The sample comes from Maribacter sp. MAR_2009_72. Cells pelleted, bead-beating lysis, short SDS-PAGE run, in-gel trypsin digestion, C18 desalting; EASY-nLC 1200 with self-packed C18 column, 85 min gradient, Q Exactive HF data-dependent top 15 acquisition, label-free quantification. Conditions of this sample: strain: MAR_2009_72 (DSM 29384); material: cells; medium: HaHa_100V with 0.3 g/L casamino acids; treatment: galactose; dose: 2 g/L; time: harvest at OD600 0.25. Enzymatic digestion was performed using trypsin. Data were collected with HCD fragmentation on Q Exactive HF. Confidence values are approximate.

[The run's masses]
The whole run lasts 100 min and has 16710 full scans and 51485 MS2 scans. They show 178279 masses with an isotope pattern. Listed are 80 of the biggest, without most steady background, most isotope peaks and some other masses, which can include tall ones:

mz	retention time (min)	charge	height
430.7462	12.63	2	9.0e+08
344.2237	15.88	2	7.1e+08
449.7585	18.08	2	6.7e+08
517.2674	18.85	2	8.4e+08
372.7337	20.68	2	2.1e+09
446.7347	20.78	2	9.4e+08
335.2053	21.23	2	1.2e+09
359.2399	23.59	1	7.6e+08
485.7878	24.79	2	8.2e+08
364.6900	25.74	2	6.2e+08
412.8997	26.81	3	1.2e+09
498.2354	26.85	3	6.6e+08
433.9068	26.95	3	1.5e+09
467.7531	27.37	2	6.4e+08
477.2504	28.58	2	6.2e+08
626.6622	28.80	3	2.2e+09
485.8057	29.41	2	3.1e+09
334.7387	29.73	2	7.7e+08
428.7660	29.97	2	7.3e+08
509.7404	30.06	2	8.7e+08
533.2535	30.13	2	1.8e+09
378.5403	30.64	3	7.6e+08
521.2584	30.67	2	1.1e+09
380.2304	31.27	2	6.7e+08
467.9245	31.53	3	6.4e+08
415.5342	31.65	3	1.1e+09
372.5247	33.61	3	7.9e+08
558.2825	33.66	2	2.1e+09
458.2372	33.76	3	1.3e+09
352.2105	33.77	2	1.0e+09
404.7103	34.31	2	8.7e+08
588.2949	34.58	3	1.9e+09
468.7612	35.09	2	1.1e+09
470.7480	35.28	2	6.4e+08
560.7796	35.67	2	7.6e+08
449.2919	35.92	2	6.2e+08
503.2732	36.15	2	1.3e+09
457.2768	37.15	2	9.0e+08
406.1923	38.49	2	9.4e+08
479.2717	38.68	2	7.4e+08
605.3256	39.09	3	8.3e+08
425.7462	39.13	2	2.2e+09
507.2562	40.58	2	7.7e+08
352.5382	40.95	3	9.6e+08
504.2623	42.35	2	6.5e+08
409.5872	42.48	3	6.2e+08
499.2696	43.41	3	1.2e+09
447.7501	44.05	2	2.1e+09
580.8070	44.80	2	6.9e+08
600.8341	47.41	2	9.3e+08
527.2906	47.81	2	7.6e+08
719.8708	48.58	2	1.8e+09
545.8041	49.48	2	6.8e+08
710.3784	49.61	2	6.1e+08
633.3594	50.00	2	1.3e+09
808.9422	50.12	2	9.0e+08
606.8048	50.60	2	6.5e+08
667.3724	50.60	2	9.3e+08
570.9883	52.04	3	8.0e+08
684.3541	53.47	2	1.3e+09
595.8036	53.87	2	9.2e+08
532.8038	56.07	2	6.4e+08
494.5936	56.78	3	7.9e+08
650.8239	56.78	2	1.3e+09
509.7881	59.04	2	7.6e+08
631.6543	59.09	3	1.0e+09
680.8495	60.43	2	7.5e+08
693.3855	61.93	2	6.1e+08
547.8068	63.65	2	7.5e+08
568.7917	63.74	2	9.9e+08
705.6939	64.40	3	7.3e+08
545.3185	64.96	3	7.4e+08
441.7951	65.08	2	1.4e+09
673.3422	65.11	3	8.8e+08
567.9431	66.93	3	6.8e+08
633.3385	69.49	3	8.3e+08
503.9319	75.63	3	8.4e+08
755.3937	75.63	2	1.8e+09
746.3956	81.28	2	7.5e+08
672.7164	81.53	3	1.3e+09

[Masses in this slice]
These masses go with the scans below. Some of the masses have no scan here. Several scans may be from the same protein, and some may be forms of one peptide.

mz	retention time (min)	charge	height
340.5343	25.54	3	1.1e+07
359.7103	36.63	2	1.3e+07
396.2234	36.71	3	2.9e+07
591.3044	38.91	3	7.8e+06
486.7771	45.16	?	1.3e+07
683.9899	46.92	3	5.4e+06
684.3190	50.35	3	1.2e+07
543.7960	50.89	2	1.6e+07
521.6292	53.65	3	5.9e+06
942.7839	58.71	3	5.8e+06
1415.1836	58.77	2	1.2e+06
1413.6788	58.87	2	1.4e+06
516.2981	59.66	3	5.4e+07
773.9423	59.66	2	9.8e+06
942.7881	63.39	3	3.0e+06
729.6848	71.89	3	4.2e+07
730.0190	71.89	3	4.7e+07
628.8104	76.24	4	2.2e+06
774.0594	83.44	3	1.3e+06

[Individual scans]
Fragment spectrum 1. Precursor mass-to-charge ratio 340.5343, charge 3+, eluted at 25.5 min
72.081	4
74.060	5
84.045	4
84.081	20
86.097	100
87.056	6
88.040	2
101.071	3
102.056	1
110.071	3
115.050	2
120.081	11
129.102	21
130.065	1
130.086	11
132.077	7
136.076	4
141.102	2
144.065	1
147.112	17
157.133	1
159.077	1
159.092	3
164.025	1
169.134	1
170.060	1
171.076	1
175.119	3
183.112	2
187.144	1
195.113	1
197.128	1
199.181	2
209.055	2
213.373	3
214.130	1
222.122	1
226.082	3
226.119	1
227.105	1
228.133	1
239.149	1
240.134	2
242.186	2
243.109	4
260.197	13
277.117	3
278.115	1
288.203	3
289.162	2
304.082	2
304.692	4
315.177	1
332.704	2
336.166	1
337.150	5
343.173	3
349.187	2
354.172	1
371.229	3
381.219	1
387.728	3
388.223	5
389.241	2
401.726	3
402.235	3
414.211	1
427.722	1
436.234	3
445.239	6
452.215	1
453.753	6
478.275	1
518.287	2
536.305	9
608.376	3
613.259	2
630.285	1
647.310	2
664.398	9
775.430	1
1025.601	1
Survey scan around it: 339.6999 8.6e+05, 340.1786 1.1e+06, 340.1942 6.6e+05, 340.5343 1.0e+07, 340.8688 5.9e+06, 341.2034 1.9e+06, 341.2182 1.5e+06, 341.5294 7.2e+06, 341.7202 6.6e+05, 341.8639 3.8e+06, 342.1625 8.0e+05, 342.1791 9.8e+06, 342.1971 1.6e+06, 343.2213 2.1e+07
Shortlist:
1. INQKFELK (prob. 0.99)
Explained peaks: y1++ = 74.06, Imm-E-H2O = 84.05, Imm-K-NH3 = 84.08, Imm-L/I = 86.10, Imm-N = 87.06, Imm-Q = 101.07, Imm-E = 102.06, Imm-F = 120.08, y1-H2O+ = 129.10, y1-NH3+ = 130.09, y1+ = 147.11, b2+ = 228.13, y2-H2O+ = 242.19, internal NQ = 243.11, y2+ = 260.20, internal FE = 277.12, y5++ = 332.70, y3-H2O+ = 371.23, y6-H2O++ = 387.73, y6-NH3++ = 388.22, y3+ = 389.24, y7-NH3++ = 445.24, y7++ = 453.75, y4+ = 536.31, y5+ = 664.40, y6-NH3+ = 775.43

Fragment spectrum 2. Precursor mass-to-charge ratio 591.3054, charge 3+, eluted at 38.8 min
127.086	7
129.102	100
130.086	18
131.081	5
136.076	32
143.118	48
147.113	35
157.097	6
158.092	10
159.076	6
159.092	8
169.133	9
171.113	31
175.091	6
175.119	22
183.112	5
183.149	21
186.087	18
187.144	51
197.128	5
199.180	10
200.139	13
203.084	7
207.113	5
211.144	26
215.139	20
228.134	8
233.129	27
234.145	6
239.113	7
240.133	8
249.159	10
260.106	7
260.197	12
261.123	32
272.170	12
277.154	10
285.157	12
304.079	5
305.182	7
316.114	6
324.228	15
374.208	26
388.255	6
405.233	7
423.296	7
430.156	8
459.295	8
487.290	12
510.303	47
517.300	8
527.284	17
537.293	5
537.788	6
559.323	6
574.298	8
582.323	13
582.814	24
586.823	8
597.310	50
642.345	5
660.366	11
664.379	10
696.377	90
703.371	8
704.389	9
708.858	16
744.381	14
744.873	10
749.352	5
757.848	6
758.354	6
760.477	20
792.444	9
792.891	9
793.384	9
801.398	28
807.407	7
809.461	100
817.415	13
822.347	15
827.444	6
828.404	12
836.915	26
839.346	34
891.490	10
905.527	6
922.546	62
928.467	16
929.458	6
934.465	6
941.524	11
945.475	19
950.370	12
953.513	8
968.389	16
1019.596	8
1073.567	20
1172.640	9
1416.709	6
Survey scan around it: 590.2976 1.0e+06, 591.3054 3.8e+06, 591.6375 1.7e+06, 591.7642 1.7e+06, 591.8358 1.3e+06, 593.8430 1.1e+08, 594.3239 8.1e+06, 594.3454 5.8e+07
Shortlist:
1. VANADEVKQNWEQIK (prob. 0.99)
Explained peaks: y1-H2O+ = 129.10, y1-NH3+ = 130.09, a2+ = 143.12, y1+ = 147.11, Imm-W = 159.09, b2+ = 171.11, y2+ = 260.20, b3+ = 285.16, internal ADE = 316.11, y3+ = 388.26, internal NADE = 430.16, y4+ = 517.30, y8++ = 537.29, y9++ = 586.82, y10-H2O++ = 642.35, y5+ = 703.37, y11++ = 708.86, y12++ = 744.38, y13-NH3++ = 792.89, y13++ = 801.40, y6+ = 817.42, y14-NH3++ = 828.40, y14++ = 836.92, y7+ = 945.48, y8+ = 1073.57, y9+ = 1172.64, y11+ = 1416.71

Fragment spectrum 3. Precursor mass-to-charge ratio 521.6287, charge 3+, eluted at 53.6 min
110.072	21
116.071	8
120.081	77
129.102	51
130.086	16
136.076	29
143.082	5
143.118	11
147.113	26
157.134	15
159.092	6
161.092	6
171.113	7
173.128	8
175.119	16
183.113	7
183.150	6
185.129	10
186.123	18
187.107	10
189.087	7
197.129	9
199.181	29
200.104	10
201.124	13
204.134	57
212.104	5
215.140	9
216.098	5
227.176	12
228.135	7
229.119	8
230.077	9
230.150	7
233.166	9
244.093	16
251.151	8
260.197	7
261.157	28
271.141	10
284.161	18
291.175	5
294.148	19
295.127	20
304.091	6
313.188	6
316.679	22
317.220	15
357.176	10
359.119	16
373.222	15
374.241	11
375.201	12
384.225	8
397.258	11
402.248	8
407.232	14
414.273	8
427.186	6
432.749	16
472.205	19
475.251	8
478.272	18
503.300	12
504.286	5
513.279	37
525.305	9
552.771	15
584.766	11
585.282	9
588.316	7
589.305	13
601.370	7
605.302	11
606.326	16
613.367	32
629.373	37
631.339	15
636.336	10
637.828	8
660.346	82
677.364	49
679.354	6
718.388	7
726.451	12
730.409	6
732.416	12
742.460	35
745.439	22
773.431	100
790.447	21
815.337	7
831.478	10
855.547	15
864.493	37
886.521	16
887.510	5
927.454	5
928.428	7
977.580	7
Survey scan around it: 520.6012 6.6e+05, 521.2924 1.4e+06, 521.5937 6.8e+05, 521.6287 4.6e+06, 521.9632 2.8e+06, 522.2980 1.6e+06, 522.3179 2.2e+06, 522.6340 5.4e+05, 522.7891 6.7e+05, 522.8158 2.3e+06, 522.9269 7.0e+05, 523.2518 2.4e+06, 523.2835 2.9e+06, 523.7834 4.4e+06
Shortlist:
1. IRQDFLIAQALM(ox)K (prob. 0.99)
Explained peaks: Imm-F = 120.08, y1-H2O+ = 129.10, y1-NH3+ = 130.09, y1+ = 147.11, y2-CH4SO+ = 230.15, internal AQA = 271.14, y2+ = 294.15, internal IAQ = 313.19, internal FLI = 374.24, internal IAQA = 384.23, y3+ = 407.23, y4-CH4SO+ = 414.27, y4+ = 478.27, b4+ = 513.28, y5-NH3+ = 589.31, y5+ = 606.33, y6-CH4SO+ = 613.37, b5+ = 660.35, y6+ = 677.36, y7-CH4SO+ = 726.45, a6+ = 745.44, b6+ = 773.43, y7+ = 790.45, b7+ = 886.52

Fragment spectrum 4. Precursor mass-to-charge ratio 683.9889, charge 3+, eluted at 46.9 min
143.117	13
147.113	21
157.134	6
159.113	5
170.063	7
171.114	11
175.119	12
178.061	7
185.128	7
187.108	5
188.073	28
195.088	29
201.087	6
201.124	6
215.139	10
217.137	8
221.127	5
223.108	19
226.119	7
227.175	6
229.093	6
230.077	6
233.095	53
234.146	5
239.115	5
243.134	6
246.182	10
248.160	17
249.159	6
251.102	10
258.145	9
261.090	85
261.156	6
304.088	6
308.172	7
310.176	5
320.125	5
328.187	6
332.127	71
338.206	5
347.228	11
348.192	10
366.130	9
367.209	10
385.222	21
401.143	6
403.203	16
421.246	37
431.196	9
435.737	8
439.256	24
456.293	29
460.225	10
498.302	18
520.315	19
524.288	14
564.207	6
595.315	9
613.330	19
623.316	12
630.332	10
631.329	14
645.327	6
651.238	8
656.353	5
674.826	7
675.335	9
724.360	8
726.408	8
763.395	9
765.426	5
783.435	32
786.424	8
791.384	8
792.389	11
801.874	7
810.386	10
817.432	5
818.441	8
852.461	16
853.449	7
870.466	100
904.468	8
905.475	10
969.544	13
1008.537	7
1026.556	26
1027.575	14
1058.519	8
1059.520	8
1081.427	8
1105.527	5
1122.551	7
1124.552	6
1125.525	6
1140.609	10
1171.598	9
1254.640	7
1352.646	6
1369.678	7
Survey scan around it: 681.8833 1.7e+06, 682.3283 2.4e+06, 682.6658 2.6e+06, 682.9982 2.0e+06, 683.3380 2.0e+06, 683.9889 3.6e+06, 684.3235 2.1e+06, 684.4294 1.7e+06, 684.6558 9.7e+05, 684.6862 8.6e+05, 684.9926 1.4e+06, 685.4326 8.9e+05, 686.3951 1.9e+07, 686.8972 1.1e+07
Shortlist:
1. MEAVSYDNNGVSGLDLHTK (prob. 0.99)
Explained peaks: internal AV-CO = 143.12, y1+ = 147.11, internal VS-CO = 159.11, internal AV = 171.11, internal VS = 187.11, internal EA = 201.09, internal SY-CO = 223.11, internal NN = 229.09, internal DN = 230.08, a2+ = 233.10, internal HT = 239.12, y2+ = 248.16, internal SY = 251.10, internal AVS = 258.15, b2+ = 261.09, b3+ = 332.13, internal SYD = 366.13, y3-H2O+ = 367.21, y3+ = 385.22, internal DNNG = 401.14, a4+ = 403.20, b4+ = 431.20, y8++ = 435.74, y4+ = 498.30, y5-H2O+ = 595.32, y5+ = 613.33, y6+ = 726.41, y7-H2O+ = 765.43, y7+ = 783.44, y15-NH3++ = 801.87, y15++ = 810.39, y8-H2O+ = 852.46, y8+ = 870.47, y9+ = 969.54, y10-H2O+ = 1008.54, y10+ = 1026.56, b10+ = 1081.43, y11+ = 1140.61, y12+ = 1254.64, y13-NH3+ = 1352.65, y13+ = 1369.68

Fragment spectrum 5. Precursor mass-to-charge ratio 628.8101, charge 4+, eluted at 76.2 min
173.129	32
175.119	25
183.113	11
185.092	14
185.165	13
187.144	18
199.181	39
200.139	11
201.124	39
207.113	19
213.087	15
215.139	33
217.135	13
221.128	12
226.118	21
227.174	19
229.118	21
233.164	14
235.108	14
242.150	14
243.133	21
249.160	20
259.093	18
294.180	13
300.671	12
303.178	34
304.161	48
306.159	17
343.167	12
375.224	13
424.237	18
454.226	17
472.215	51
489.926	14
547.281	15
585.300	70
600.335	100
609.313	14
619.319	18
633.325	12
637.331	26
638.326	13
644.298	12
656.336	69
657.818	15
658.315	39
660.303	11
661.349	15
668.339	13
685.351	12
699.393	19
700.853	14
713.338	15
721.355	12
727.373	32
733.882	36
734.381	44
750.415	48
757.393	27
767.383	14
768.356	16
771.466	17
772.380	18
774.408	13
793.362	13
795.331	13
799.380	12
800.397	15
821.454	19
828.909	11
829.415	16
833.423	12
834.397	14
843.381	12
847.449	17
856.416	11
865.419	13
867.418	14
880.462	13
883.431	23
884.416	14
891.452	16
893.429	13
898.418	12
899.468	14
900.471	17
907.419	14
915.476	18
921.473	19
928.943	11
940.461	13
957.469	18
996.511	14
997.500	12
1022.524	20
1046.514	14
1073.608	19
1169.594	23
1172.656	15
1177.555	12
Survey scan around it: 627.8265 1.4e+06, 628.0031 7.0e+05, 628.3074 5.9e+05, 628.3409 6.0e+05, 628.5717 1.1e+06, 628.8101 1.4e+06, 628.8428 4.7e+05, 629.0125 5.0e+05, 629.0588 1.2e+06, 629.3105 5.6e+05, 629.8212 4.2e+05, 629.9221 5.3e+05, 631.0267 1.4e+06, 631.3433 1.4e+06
Shortlist:
1. RADELAAETIQHMMSEVPQLDK (prob. 0.99)
Explained peaks: y5++ = 300.67, b3+ = 343.17, y3+ = 375.22, internal EVPQ = 454.23, b4+ = 472.22, b5+ = 585.30, y5+ = 600.34, b6-H2O+ = 638.33, b6+ = 656.34, y11++ = 657.82, b12++ = 668.34, y6+ = 699.39, b19+++ = 713.34, b7+ = 727.37, b14++ = 799.38, y14++ = 828.91, y14++ iso1 = 829.42, b8+ = 856.42, y15-H2O++ = 884.42, y15++ = 893.43, b16-H2O++ = 898.42, b16++ = 907.42, y8+ = 915.48, y16++ = 928.94, b9+ = 957.47, y9+ = 1046.51, y10+ = 1177.56
Further peaks fit a co-eluting peptide: DLGHTIIPPVPSLFTFNIKDER [z=4] - y1+ = 175.12, b2+ = 229.12, y2+ = 304.16, y4+ = 547.28, b6+ = 637.33, b7+ = 750.42, y6+ = 774.41, y7+ = 921.47, y8+ = 1022.52, y9+ = 1169.59

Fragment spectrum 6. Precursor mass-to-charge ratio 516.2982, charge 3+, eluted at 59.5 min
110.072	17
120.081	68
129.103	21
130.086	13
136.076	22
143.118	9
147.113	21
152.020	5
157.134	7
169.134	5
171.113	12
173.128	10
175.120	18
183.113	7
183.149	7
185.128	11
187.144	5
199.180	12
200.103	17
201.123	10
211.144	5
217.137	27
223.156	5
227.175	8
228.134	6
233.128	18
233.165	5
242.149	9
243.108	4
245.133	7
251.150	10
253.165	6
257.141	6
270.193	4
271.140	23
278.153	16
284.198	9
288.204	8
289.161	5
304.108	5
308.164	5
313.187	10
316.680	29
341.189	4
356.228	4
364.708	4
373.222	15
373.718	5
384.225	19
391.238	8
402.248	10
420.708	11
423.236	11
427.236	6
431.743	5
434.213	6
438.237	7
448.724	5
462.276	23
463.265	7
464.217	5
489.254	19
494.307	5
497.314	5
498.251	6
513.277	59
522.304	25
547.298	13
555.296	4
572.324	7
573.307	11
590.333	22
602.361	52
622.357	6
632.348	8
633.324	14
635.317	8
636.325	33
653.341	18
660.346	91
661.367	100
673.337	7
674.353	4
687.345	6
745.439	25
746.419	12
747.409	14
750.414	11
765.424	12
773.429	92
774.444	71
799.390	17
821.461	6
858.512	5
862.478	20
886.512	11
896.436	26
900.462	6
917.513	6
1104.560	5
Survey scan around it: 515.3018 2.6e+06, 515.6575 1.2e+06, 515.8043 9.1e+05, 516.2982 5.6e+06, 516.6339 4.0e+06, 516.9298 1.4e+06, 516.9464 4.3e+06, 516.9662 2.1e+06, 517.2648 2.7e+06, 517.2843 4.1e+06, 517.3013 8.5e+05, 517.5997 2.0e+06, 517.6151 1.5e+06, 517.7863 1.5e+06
Relative to scan 3, the neutral mass is about 15.99 Da lighter. Shared peaks include scan 3's b4+, b5+, b6+, b7+ and y1+. Moved by the same mass: scan 3's y2+ to 278.15, y3+ to 391.24, y4+ to 462.28, y5+ to 590.33, y6+ to 661.37.
Shortlist:
1. IRQDFLIAQALMK (prob. 0.99)
Explained peaks: Imm-F = 120.08, y1-H2O+ = 129.10, y1-NH3+ = 130.09, y1+ = 147.11, internal IA-CO = 157.13, internal IA = 185.13, internal LI-CO = 199.18, internal AQ = 200.10, internal LM-CO = 217.14, internal LI = 227.18, internal LM = 245.13, b2-NH3+ = 253.17, b4++ = 257.14, b2+ = 270.19, internal AQA = 271.14, y2+ = 278.15, internal IAQ = 313.19, internal IAQA = 384.23, y3+ = 391.24, y4+ = 462.28, b4+ = 513.28, y5-NH3+ = 573.31, y5+ = 590.33, a5+ = 632.35, b5+ = 660.35, y6+ = 661.37, a6+ = 745.44, b6+ = 773.43, y7+ = 774.44, a7+ = 858.51, b7+ = 886.51
Further peaks fit a co-eluting peptide: HITAVMPYFGWAR [z=3] - y1+ = 175.12, b2+ = 251.15, b4+ = 423.24, y4+ = 489.25, b5+ = 522.30, y5+ = 636.33, b6+ = 653.34, y6+ = 799.39, y7+ = 896.44

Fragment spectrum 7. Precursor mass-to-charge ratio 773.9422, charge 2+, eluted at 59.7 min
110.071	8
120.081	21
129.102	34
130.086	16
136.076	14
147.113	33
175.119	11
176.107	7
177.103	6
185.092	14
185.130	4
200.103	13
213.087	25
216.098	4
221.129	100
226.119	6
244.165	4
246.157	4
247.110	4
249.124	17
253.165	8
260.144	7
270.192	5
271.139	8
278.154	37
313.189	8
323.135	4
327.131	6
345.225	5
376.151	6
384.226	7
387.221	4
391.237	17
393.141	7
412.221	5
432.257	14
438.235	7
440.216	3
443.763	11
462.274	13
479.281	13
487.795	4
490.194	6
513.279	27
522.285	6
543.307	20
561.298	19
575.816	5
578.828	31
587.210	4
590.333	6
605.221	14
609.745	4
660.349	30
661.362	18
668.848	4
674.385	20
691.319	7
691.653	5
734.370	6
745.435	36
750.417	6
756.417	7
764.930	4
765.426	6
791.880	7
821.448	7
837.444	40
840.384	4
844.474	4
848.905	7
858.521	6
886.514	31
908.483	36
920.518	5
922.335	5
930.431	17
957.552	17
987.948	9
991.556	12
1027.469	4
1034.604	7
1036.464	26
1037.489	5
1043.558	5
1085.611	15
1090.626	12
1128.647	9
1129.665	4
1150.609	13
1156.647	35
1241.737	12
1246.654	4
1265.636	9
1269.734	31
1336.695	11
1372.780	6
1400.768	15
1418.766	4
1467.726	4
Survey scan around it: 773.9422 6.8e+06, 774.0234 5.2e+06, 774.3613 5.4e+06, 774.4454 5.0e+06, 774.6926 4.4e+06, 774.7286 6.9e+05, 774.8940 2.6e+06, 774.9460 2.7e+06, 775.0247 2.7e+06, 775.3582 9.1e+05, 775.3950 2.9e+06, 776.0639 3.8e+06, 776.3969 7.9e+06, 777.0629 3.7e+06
Same neutral mass as scan 6, at another charge and at about the same time. Shared peaks include scan 6's b4+, b5+, b7+, y1+, y2+, y3+, y4+ and y5+.
Shortlist:
1. IRQDFLIAQALMK (prob. 0.99)
Explained peaks: Imm-F = 120.08, y1-H2O+ = 129.10, y1-NH3+ = 130.09, y1+ = 147.11, b2-NH3+ = 253.17, y2-H2O+ = 260.14, b2+ = 270.19, internal AQA = 271.14, y2+ = 278.15, internal IAQ = 313.19, internal IAQA = 384.23, b6++ = 387.22, y3+ = 391.24, b7++ = 443.76, y4+ = 462.27, b8++ = 479.28, b4+ = 513.28, b9++ = 543.31, b10++ = 578.83, y5+ = 590.33, b5+ = 660.35, precursor-H2O++ = 764.93, precursor-NH3++ = 765.43, a7+ = 858.52, b7+ = 886.51, b8+ = 957.55, y9+ = 1034.60, b9+ = 1085.61, a10+ = 1128.65, b10+ = 1156.65, a11+ = 1241.74, b11+ = 1269.73, a12+ = 1372.78, b12+ = 1400.77
Further peaks fit a co-eluting peptide: TFPDYNDMADNKAYLESVAR [z=3] - y1+ = 175.12, y2+ = 246.16, b2+ = 249.12, y3+ = 345.23, y4+ = 432.26, y5+ = 561.30, y6+ = 674.39, y7+ = 837.44, y8+ = 908.48, y12+ = 1336.70, y13+ = 1467.73

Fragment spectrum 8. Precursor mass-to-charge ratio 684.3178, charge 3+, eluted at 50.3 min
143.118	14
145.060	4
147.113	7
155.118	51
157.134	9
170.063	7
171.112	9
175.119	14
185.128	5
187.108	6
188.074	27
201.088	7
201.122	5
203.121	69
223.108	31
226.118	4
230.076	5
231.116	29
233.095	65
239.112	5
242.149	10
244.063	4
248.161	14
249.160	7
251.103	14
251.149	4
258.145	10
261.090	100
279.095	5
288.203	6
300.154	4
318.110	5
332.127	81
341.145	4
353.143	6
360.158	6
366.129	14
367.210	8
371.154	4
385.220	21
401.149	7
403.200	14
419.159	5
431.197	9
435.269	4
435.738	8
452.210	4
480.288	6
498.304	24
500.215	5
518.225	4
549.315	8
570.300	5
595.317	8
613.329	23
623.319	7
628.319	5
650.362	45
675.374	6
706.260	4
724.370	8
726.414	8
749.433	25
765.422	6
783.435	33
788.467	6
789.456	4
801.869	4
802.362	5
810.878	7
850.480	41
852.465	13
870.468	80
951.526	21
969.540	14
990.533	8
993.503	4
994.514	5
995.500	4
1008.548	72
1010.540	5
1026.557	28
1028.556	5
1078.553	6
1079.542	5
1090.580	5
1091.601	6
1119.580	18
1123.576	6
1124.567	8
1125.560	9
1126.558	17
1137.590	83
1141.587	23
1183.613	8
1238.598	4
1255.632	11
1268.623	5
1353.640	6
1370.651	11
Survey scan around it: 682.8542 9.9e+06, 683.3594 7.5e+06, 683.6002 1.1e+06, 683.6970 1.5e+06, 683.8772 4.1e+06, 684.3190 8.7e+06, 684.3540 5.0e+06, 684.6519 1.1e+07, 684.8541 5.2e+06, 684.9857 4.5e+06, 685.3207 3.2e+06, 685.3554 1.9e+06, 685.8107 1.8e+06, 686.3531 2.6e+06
Compared with scan 4, the neutral mass is about 0.99 Da heavier. Shared peaks include scan 4's y4+, y5+, y6+, y7+, y8+, y8++, y9+ and y10+. Shifted by that mass, divided by the ion's charge: scan 4's y11+ to 1141.59, y12+ to 1255.63, y13+ to 1370.65, y15++ to 810.88.
Shortlist:
1. MEAVSYDNN(deam)GVSGLDLHTK (prob. 0.98)
Explained peaks: internal AV-CO = 143.12, internal SG = 145.06, y1+ = 147.11, internal AV = 171.11, internal VS = 187.11, internal EA = 201.09, internal SY-CO = 223.11, internal DN = 230.08, a2+ = 233.10, internal HT = 239.11, y2+ = 248.16, internal SY = 251.10, internal LH = 251.15, internal AVS = 258.15, b2+ = 261.09, internal YD = 279.10, internal EAV = 300.15, b3+ = 332.13, internal SYD = 366.13, y3-H2O+ = 367.21, y3+ = 385.22, a4+ = 403.20, b4+ = 431.20, y8++ = 435.74, y4-H2O+ = 480.29, y4+ = 498.30, b5-H2O+ = 500.22, b5+ = 518.23, y5-H2O+ = 595.32, y5+ = 613.33, y12++ = 628.32, y6+ = 726.41, y7-H2O+ = 765.42, y7+ = 783.44, y15-H2O++ = 801.87, y15-NH3++ = 802.36, y15++ = 810.88, y8-H2O+ = 852.47, y8+ = 870.47, y9-H2O+ = 951.53, y9+ = 969.54, y10-H2O+ = 1008.55, y10+ = 1026.56, y11-H2O+ = 1123.58, y11-NH3+ = 1124.57, y11+ = 1141.59, y12-NH3+ = 1238.60, y12+ = 1255.63, y13-NH3+ = 1353.64, y13+ = 1370.65

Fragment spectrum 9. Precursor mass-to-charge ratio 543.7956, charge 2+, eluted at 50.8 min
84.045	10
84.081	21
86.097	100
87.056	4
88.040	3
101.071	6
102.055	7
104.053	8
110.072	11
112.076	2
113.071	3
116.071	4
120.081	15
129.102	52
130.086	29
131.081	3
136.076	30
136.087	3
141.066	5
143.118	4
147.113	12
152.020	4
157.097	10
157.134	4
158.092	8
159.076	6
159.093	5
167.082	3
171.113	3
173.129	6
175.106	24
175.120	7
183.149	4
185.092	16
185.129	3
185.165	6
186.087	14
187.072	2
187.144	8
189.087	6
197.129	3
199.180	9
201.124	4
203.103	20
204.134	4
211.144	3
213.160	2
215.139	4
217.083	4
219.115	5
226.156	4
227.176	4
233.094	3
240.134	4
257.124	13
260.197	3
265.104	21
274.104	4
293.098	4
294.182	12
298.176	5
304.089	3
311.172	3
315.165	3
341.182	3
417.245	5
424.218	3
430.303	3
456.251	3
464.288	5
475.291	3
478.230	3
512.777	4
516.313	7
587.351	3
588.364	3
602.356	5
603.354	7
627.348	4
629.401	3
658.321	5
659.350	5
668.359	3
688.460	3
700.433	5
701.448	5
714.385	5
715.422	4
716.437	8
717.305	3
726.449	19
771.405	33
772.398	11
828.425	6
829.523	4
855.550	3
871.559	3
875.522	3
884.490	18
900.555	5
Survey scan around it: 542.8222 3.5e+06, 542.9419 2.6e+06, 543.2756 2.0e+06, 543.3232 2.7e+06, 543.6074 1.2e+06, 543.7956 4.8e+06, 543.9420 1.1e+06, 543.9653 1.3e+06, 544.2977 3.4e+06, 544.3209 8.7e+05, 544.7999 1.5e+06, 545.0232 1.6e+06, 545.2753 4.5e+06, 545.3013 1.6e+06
Shortlist:
1. TTLGSYGLFK (prob. 0.95)
2. TTIGSYGLFK (prob. 0.05)
Leucine and isoleucine cannot be told apart here.
Explained peaks under the best match: Imm-K-NH3 = 84.08, Imm-L/I = 86.10, Imm-F = 120.08, y1-H2O+ = 129.10, y1-NH3+ = 130.09, Imm-Y = 136.08, y1+ = 147.11, a2+ = 175.11, b2-H2O+ = 185.09, b2+ = 203.10, y2+ = 294.18, b3-H2O+ = 298.18, y4+ = 464.29, y5+ = 627.35, y6+ = 714.39, y7+ = 771.41, y8+ = 884.49

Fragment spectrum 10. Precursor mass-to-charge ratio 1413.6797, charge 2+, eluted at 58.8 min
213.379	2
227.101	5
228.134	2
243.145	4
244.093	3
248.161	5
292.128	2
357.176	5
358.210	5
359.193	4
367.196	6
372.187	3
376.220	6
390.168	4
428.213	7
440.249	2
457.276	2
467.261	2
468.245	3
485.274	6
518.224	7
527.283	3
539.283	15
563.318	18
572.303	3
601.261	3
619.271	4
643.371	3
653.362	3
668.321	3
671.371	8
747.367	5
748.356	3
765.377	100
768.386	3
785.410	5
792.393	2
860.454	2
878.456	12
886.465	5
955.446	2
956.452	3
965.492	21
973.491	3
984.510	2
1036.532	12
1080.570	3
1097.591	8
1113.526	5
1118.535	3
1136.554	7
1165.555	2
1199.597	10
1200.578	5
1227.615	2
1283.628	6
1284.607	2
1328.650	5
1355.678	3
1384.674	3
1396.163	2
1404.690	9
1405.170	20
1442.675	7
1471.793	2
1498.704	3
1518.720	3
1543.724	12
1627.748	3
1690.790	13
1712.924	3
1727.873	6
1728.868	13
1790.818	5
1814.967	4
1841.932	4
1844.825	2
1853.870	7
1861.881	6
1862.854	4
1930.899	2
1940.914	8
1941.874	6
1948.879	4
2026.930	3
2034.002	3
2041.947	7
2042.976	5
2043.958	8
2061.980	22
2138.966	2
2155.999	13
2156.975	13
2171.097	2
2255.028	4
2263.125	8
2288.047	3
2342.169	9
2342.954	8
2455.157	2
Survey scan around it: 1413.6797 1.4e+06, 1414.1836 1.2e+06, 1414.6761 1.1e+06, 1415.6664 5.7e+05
Shortlist:
1. KNEISVNTSYFTNEYASLPEYQTK (prob. 0.99)
Explained peaks: internal PE = 227.10, b2+ = 243.15, internal NE = 244.09, y2+ = 248.16, internal YQ = 292.13, internal NEI = 357.18, y3-H2O+ = 358.21, y3-NH3+ = 359.19, b3+ = 372.19, y3+ = 376.22, internal PEY = 390.17, a4+ = 457.28, b4-H2O+ = 467.26, b4-NH3+ = 468.25, b4+ = 485.27, internal PEYQ = 518.22, y4+ = 539.28, b5+ = 572.30, internal PEYQT = 619.27, b6-H2O+ = 653.36, y5+ = 668.32, b6+ = 671.37, y6-H2O+ = 747.37, y6-NH3+ = 748.36, y6+ = 765.38, b7-NH3+ = 768.39, b7+ = 785.41, y7-H2O+ = 860.45, y7+ = 878.46, b8+ = 886.47, b9-NH3+ = 956.45, y8+ = 965.49, b9+ = 973.49, y9+ = 1036.53, b10-H2O+ = 1118.54, b10+ = 1136.55, y10+ = 1199.60, b11+ = 1283.63, y11+ = 1328.65, b12+ = 1384.67, precursor-H2O++ = 1404.69, precursor-NH3++ = 1405.17, y12+ = 1442.68, b13+ = 1498.70, y13+ = 1543.72, b14+ = 1627.75, y14+ = 1690.79, b15+ = 1790.82, b16-NH3+ = 1844.83, y15+ = 1853.87, b16+ = 1861.88, b17-H2O+ = 1930.90, y16+ = 1940.91, b17+ = 1948.88, y17+ = 2041.95, b18-H2O+ = 2043.96, b18+ = 2061.98, y18-NH3+ = 2138.97, y18+ = 2156.00, y19+ = 2255.03, b20+ = 2288.05, y21+ = 2455.16

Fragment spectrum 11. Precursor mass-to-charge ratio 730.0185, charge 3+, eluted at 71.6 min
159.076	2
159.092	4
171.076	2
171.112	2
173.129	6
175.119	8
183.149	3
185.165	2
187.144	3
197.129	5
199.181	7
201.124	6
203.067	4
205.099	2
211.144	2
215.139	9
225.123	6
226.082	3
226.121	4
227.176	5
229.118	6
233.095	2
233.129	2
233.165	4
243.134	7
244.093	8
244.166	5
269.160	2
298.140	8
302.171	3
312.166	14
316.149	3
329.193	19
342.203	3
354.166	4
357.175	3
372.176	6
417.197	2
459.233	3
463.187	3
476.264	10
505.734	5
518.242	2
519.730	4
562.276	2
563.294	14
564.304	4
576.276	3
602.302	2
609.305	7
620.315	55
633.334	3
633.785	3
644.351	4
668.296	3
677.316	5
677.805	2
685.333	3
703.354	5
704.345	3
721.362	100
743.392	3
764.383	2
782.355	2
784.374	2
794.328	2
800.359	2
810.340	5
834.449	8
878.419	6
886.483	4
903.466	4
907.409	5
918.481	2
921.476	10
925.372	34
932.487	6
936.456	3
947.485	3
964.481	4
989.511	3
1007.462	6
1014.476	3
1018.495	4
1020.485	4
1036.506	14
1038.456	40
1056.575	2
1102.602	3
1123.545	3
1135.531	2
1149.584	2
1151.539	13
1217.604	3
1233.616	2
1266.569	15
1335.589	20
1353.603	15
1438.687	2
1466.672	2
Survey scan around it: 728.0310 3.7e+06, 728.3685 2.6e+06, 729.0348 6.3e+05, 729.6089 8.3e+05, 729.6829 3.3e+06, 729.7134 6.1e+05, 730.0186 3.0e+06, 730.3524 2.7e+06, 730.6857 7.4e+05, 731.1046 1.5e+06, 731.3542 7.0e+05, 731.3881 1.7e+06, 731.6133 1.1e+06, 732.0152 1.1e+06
Shortlist:
1. MTEREYDLLDSITGSFPGR selected as M+1 (prob. 0.99)
Explained peaks: internal TG = 159.08, internal SI-CO = 173.13, y1+ = 175.12, internal IT-CO = 187.14, internal IT-H2O = 197.13, internal LL-CO = 199.18, internal SI = 201.12, internal DS = 203.07, a2+ = 205.10, internal IT = 215.14, internal LL = 227.18, internal DL = 229.12, b2+ = 233.10, internal LDS-H2O = 298.14, internal SIT = 302.17, y3-NH3+ = 312.17, internal LDS = 316.15, y3+ = 329.19, internal DLL = 342.20, internal DSIT = 417.20, y4-NH3+ = 459.23, b7++ = 463.19, y4+ = 476.26, b4+ = 518.24, b8++ = 519.73, y5+ = 563.29, b9++ = 576.28, y6-H2O+ = 602.30, y16+++ = 609.31, y6+ = 620.32, b10++ = 633.79, b11-H2O++ = 668.30, y7-H2O+ = 703.35, y7-NH3+ = 704.35, y7+ = 721.36, a6+ = 782.36, b13++ = 784.37, b6+ = 810.34, y8+ = 834.45, y9-H2O+ = 903.47, y9+ = 921.48, b7+ = 925.37, y10-H2O+ = 1018.50, y10+ = 1036.51, b8+ = 1038.46, a9+ = 1123.55, y11+ = 1149.58, b9+ = 1151.54, b10+ = 1266.57, b11-H2O+ = 1335.59, b11+ = 1353.60, a12+ = 1438.69, b12+ = 1466.67

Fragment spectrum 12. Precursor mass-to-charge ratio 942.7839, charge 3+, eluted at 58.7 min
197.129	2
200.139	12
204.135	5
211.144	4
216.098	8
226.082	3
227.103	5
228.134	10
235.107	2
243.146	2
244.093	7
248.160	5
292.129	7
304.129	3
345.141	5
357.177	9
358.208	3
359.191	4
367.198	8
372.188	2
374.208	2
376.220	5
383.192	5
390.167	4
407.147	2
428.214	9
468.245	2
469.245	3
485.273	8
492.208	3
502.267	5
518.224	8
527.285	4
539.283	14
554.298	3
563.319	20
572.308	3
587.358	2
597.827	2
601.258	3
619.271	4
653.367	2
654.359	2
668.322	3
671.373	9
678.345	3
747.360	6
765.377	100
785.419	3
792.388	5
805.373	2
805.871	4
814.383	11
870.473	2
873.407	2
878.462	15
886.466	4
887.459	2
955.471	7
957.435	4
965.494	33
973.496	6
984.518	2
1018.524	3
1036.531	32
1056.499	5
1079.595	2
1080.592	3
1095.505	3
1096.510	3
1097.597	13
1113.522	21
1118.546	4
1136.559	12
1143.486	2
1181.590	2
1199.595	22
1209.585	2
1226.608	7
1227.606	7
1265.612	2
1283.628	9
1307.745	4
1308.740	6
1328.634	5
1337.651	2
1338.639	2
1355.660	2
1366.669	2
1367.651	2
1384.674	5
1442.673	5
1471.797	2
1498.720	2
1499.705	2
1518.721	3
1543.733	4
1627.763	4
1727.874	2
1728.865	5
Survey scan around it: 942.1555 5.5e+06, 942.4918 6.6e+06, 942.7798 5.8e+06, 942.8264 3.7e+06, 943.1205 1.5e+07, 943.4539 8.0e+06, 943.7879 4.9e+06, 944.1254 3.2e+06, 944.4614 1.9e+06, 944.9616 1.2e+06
The same neutral mass as scan 10, at another charge and at about the same time. Recurring here: scan 10's y6+, y7+, y8+, y9+, y10+, y11+, y12+ and y13+.
Shortlist:
1. KNEISVNTSYFTNEYASLPEYQTK (prob. 0.99)
Explained peaks: internal LP = 211.14, internal NT = 216.10, internal NE-H2O = 226.08, internal PE = 227.10, internal YA = 235.11, b2+ = 243.15, internal NE = 244.09, y2+ = 248.16, internal YQ = 292.13, internal TNE = 345.14, internal NEI = 357.18, y3-H2O+ = 358.21, y3-NH3+ = 359.19, b3+ = 372.19, y3+ = 376.22, y6++ = 383.19, internal PEY = 390.17, b4-NH3+ = 468.25, b4+ = 485.27, internal FTNE = 492.21, internal PEYQ = 518.22, y4+ = 539.28, b5-H2O+ = 554.30, b5+ = 572.31, internal PEYQT = 619.27, b6-H2O+ = 653.37, y5+ = 668.32, b6+ = 671.37, y6+ = 765.38, b7+ = 785.42, b14-H2O++ = 805.37, b14-NH3++ = 805.87, b14++ = 814.38, y7+ = 878.46, b8+ = 886.47, y8+ = 965.49, b9+ = 973.50, y9-H2O+ = 1018.52, y9+ = 1036.53, b10-H2O+ = 1118.55, b10+ = 1136.56, y10-H2O+ = 1181.59, y10+ = 1199.60, b11-H2O+ = 1265.61, b11+ = 1283.63, y11+ = 1328.63, b12-H2O+ = 1366.67, b12-NH3+ = 1367.65, b12+ = 1384.67, y12+ = 1442.67, b13+ = 1498.72, y13+ = 1543.73, b14+ = 1627.76

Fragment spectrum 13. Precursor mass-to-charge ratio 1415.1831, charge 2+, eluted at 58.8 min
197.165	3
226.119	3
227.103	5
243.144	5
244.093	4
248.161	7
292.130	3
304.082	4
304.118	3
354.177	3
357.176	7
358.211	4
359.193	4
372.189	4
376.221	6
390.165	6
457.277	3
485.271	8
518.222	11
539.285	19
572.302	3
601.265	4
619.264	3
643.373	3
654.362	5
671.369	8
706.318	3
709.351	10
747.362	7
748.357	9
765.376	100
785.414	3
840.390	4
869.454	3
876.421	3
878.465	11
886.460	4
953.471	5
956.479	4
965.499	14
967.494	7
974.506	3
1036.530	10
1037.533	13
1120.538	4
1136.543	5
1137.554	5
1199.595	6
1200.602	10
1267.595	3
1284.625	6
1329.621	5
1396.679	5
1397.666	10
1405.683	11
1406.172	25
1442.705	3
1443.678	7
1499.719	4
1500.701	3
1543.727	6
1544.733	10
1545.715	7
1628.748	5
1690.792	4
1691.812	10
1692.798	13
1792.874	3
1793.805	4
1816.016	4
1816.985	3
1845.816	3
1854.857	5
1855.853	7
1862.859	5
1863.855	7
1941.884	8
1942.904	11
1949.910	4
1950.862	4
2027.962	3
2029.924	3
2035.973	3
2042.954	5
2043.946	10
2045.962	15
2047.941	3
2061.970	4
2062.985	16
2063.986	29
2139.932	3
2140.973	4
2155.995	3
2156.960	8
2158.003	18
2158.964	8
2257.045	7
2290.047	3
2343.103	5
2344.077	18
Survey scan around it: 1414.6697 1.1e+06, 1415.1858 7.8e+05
Shortlist:
1. KNEISVNTSYFTN(deam)EYASLPEYQTK selected as M+2 (prob. 0.85)
Explained peaks: b2-NH3+ = 226.12, internal PE = 227.10, b2+ = 243.14, internal NE = 244.09, y2+ = 248.16, internal YQ = 292.13, b3-H2O+ = 354.18, internal NEI = 357.18, y3-H2O+ = 358.21, y3-NH3+ = 359.19, b3+ = 372.19, y3+ = 376.22, internal PEY = 390.17, a4+ = 457.28, b4+ = 485.27, y4+ = 539.29, b5+ = 572.30, b6+ = 671.37, y6-H2O+ = 747.36, y6-NH3+ = 748.36, y6+ = 765.38, b7+ = 785.41, y7+ = 878.47, b8+ = 886.46, b9-NH3+ = 956.48, y8+ = 965.50, y9+ = 1036.53, y9+ iso1 = 1037.53, b10+ = 1136.54, b10+ iso1 = 1137.55, y10+ = 1199.60, y10+ iso1 = 1200.60, precursor-NH3++ = 1405.68, y12+ = 1443.68, b13+ = 1499.72, y13+ = 1544.73, b14+ = 1628.75, y14+ = 1691.81, b16-NH3+ = 1845.82, y15+ = 1854.86, y15+ iso1 = 1855.85, b16+ = 1862.86, b16+ iso1 = 1863.86, y16+ = 1941.88, y16+ iso1 = 1942.90, b17+ = 1949.91, y17+ = 2042.95, y17+ iso1 = 2043.95, b18-NH3+ = 2045.96, b18+ = 2062.99, b18+ iso1 = 2063.99, y18-NH3+ = 2139.93, y18+ = 2156.96, y20+ = 2343.10

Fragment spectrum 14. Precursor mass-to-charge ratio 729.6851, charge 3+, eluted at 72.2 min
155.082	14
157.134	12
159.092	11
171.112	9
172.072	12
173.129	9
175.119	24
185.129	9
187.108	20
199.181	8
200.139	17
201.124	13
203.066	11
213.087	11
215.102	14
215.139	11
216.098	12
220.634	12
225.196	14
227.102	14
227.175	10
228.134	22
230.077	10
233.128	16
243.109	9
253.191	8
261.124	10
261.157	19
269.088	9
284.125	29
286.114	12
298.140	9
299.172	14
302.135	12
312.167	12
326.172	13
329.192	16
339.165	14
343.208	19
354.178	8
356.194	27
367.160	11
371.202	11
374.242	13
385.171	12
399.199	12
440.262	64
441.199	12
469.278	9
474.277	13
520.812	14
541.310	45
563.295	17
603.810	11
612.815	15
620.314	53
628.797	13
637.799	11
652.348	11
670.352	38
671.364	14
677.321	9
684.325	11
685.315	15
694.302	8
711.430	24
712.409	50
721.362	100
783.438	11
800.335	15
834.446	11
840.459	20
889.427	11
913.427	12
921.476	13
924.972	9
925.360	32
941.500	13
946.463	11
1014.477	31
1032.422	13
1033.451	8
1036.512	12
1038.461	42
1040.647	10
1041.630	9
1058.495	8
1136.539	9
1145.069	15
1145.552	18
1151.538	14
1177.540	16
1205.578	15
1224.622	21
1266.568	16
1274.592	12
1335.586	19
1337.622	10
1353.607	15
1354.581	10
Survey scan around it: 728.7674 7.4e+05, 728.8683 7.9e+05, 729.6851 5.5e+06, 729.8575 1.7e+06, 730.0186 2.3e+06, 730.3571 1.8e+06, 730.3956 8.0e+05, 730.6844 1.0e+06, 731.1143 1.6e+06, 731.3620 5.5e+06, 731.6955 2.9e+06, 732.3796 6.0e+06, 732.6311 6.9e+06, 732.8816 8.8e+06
Shortlist:
1. MTEREYDLLDSITGSFPGR (prob. 0.99)
Explained peaks: y1+ = 175.12, y3-NH3+ = 312.17, y3+ = 329.19, y5+ = 563.30, y6+ = 620.31, y7+ = 721.36, y8+ = 834.45, y9+ = 921.48, b7+ = 925.36, y10+ = 1036.51, b8+ = 1038.46, b9+ = 1151.54, b10+ = 1266.57, b11-H2O+ = 1335.59, b11+ = 1353.61

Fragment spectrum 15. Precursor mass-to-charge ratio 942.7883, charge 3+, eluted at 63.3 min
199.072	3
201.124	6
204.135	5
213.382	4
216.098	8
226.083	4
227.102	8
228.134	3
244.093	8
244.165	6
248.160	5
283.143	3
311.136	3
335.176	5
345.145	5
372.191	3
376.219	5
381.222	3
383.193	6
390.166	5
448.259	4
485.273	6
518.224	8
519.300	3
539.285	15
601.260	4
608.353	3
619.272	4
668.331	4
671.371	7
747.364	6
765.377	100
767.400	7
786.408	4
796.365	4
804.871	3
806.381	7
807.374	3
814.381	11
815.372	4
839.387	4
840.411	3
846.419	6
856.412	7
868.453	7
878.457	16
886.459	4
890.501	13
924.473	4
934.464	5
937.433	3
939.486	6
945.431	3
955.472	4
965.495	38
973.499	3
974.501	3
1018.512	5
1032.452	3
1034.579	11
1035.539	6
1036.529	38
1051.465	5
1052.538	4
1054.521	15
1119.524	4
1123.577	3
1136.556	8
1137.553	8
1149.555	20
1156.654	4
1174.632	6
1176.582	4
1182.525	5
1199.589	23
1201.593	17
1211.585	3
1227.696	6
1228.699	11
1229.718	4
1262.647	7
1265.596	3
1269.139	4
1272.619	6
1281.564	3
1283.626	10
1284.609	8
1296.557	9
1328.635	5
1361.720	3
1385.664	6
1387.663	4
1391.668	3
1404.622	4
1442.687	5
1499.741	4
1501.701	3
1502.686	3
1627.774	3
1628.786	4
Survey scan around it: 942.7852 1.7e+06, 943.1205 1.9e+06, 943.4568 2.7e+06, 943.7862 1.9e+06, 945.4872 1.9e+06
Same neutral mass as scan 10, in a different charge state, but 5 min later. The peaks in common include that scan's y5+, y6+, y7+, y8+, y9+, y10+, y11+ and y12+.
Shortlist:
1. KNEISVNTSYFTNEYASLPEYQTK (prob. 0.99)
Explained peaks: internal IS = 201.12, internal NT = 216.10, internal NE-H2O = 226.08, internal PE = 227.10, internal NE = 244.09, y2+ = 248.16, internal YF-CO = 283.14, internal YF = 311.14, b3+ = 372.19, y3+ = 376.22, y6++ = 383.19, internal PEY = 390.17, b4+ = 485.27, internal PEYQ = 518.22, y4+ = 539.29, internal PEYQT = 619.27, y5+ = 668.33, b6+ = 671.37, y6-H2O+ = 747.36, y6+ = 765.38, b7-H2O+ = 767.40, b14++ = 814.38, b8-H2O+ = 868.45, y7+ = 878.46, b8+ = 886.46, b9-H2O+ = 955.47, y8+ = 965.50, b9+ = 973.50, b9+ iso1 = 974.50, y9-H2O+ = 1018.51, y9+ = 1036.53, b10-NH3+ = 1119.52, b10+ = 1136.56, b10+ iso1 = 1137.55, y10+ = 1199.59, b11+ = 1283.63, y11+ = 1328.64, y12+ = 1442.69, b14+ = 1627.77, b14+ iso1 = 1628.79

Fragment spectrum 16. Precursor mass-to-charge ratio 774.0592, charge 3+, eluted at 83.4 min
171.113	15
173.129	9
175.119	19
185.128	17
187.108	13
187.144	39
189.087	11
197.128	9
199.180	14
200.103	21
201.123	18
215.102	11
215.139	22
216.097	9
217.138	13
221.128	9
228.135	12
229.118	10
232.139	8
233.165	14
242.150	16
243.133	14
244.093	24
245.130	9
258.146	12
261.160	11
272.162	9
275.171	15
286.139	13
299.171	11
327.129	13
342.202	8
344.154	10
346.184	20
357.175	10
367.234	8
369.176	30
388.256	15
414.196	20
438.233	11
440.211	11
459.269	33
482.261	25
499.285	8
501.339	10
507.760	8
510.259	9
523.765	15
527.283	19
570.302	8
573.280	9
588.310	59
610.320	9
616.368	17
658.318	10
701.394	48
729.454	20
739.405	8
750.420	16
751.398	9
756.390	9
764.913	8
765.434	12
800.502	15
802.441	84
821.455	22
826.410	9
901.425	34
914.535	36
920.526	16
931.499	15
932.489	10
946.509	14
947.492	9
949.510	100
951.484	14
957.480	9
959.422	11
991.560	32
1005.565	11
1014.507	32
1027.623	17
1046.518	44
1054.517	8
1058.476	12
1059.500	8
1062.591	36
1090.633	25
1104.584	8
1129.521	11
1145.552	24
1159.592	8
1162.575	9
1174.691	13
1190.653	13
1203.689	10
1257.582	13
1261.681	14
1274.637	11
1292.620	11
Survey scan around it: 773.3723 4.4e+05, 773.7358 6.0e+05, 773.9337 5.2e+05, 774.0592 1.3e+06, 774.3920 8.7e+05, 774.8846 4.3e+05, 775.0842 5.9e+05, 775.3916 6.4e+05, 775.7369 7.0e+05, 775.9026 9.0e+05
Shortlist:
1. GIDQLMDEGVAQLFTLELNGR selected as M+1 (prob. 0.99)
Explained peaks: b2+ = 171.11, y1+ = 175.12, internal GVA = 228.14, y2+ = 232.14, a3+ = 258.15, b3+ = 286.14, internal VAQ = 299.17, y3+ = 346.18, internal IDQ = 357.18, b4+ = 414.20, y4+ = 459.27, a5+ = 499.29, b5-NH3+ = 510.26, b5+ = 527.28, y5-H2O+ = 570.30, y5+ = 588.31, b6+ = 658.32, y6+ = 701.39, y14-H2O++ = 764.91, y7+ = 802.44, y8-H2O+ = 931.50, y8-NH3+ = 932.49, y8+ = 949.51, b9+ = 959.42, b10+ = 1058.48, y9+ = 1062.59, b11+ = 1129.52, y10+ = 1190.65, b12+ = 1257.58, y11+ = 1261.68

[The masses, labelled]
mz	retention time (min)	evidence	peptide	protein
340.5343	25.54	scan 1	INQKFELK	-
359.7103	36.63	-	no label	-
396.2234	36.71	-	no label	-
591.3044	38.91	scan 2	VANADEVKQNWEQIK	-
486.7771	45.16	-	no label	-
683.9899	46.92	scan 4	MEAVSYDNNGVSGLDLHTK	-
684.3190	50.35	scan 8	MEAVSYDNN(deam)GVSGLDLHTK	-
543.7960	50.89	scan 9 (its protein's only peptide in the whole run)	TTLGSYGLFK	Iron complex outermembrane recepter protein (A0ABY0UZ00) (rests on one peptide)
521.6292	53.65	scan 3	IRQDFLIAQALM(ox)K	-
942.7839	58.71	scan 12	KNEISVNTSYFTNEYASLPEYQTK	-
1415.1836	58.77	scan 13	KNEISVNTSYFTN(deam)EYASLPEYQTK selected as M+2	-
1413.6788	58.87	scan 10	KNEISVNTSYFTNEYASLPEYQTK	-
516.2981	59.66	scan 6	IRQDFLIAQALMK	-
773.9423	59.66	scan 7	IRQDFLIAQALMK	-
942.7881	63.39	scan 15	KNEISVNTSYFTNEYASLPEYQTK	-
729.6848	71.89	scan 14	MTEREYDLLDSITGSFPGR	-
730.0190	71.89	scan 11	MTEREYDLLDSITGSFPGR selected as M+1	-
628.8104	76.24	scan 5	RADELAAETIQHMMSEVPQLDK	-
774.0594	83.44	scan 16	GIDQLMDEGVAQLFTLELNGR selected as M+1	-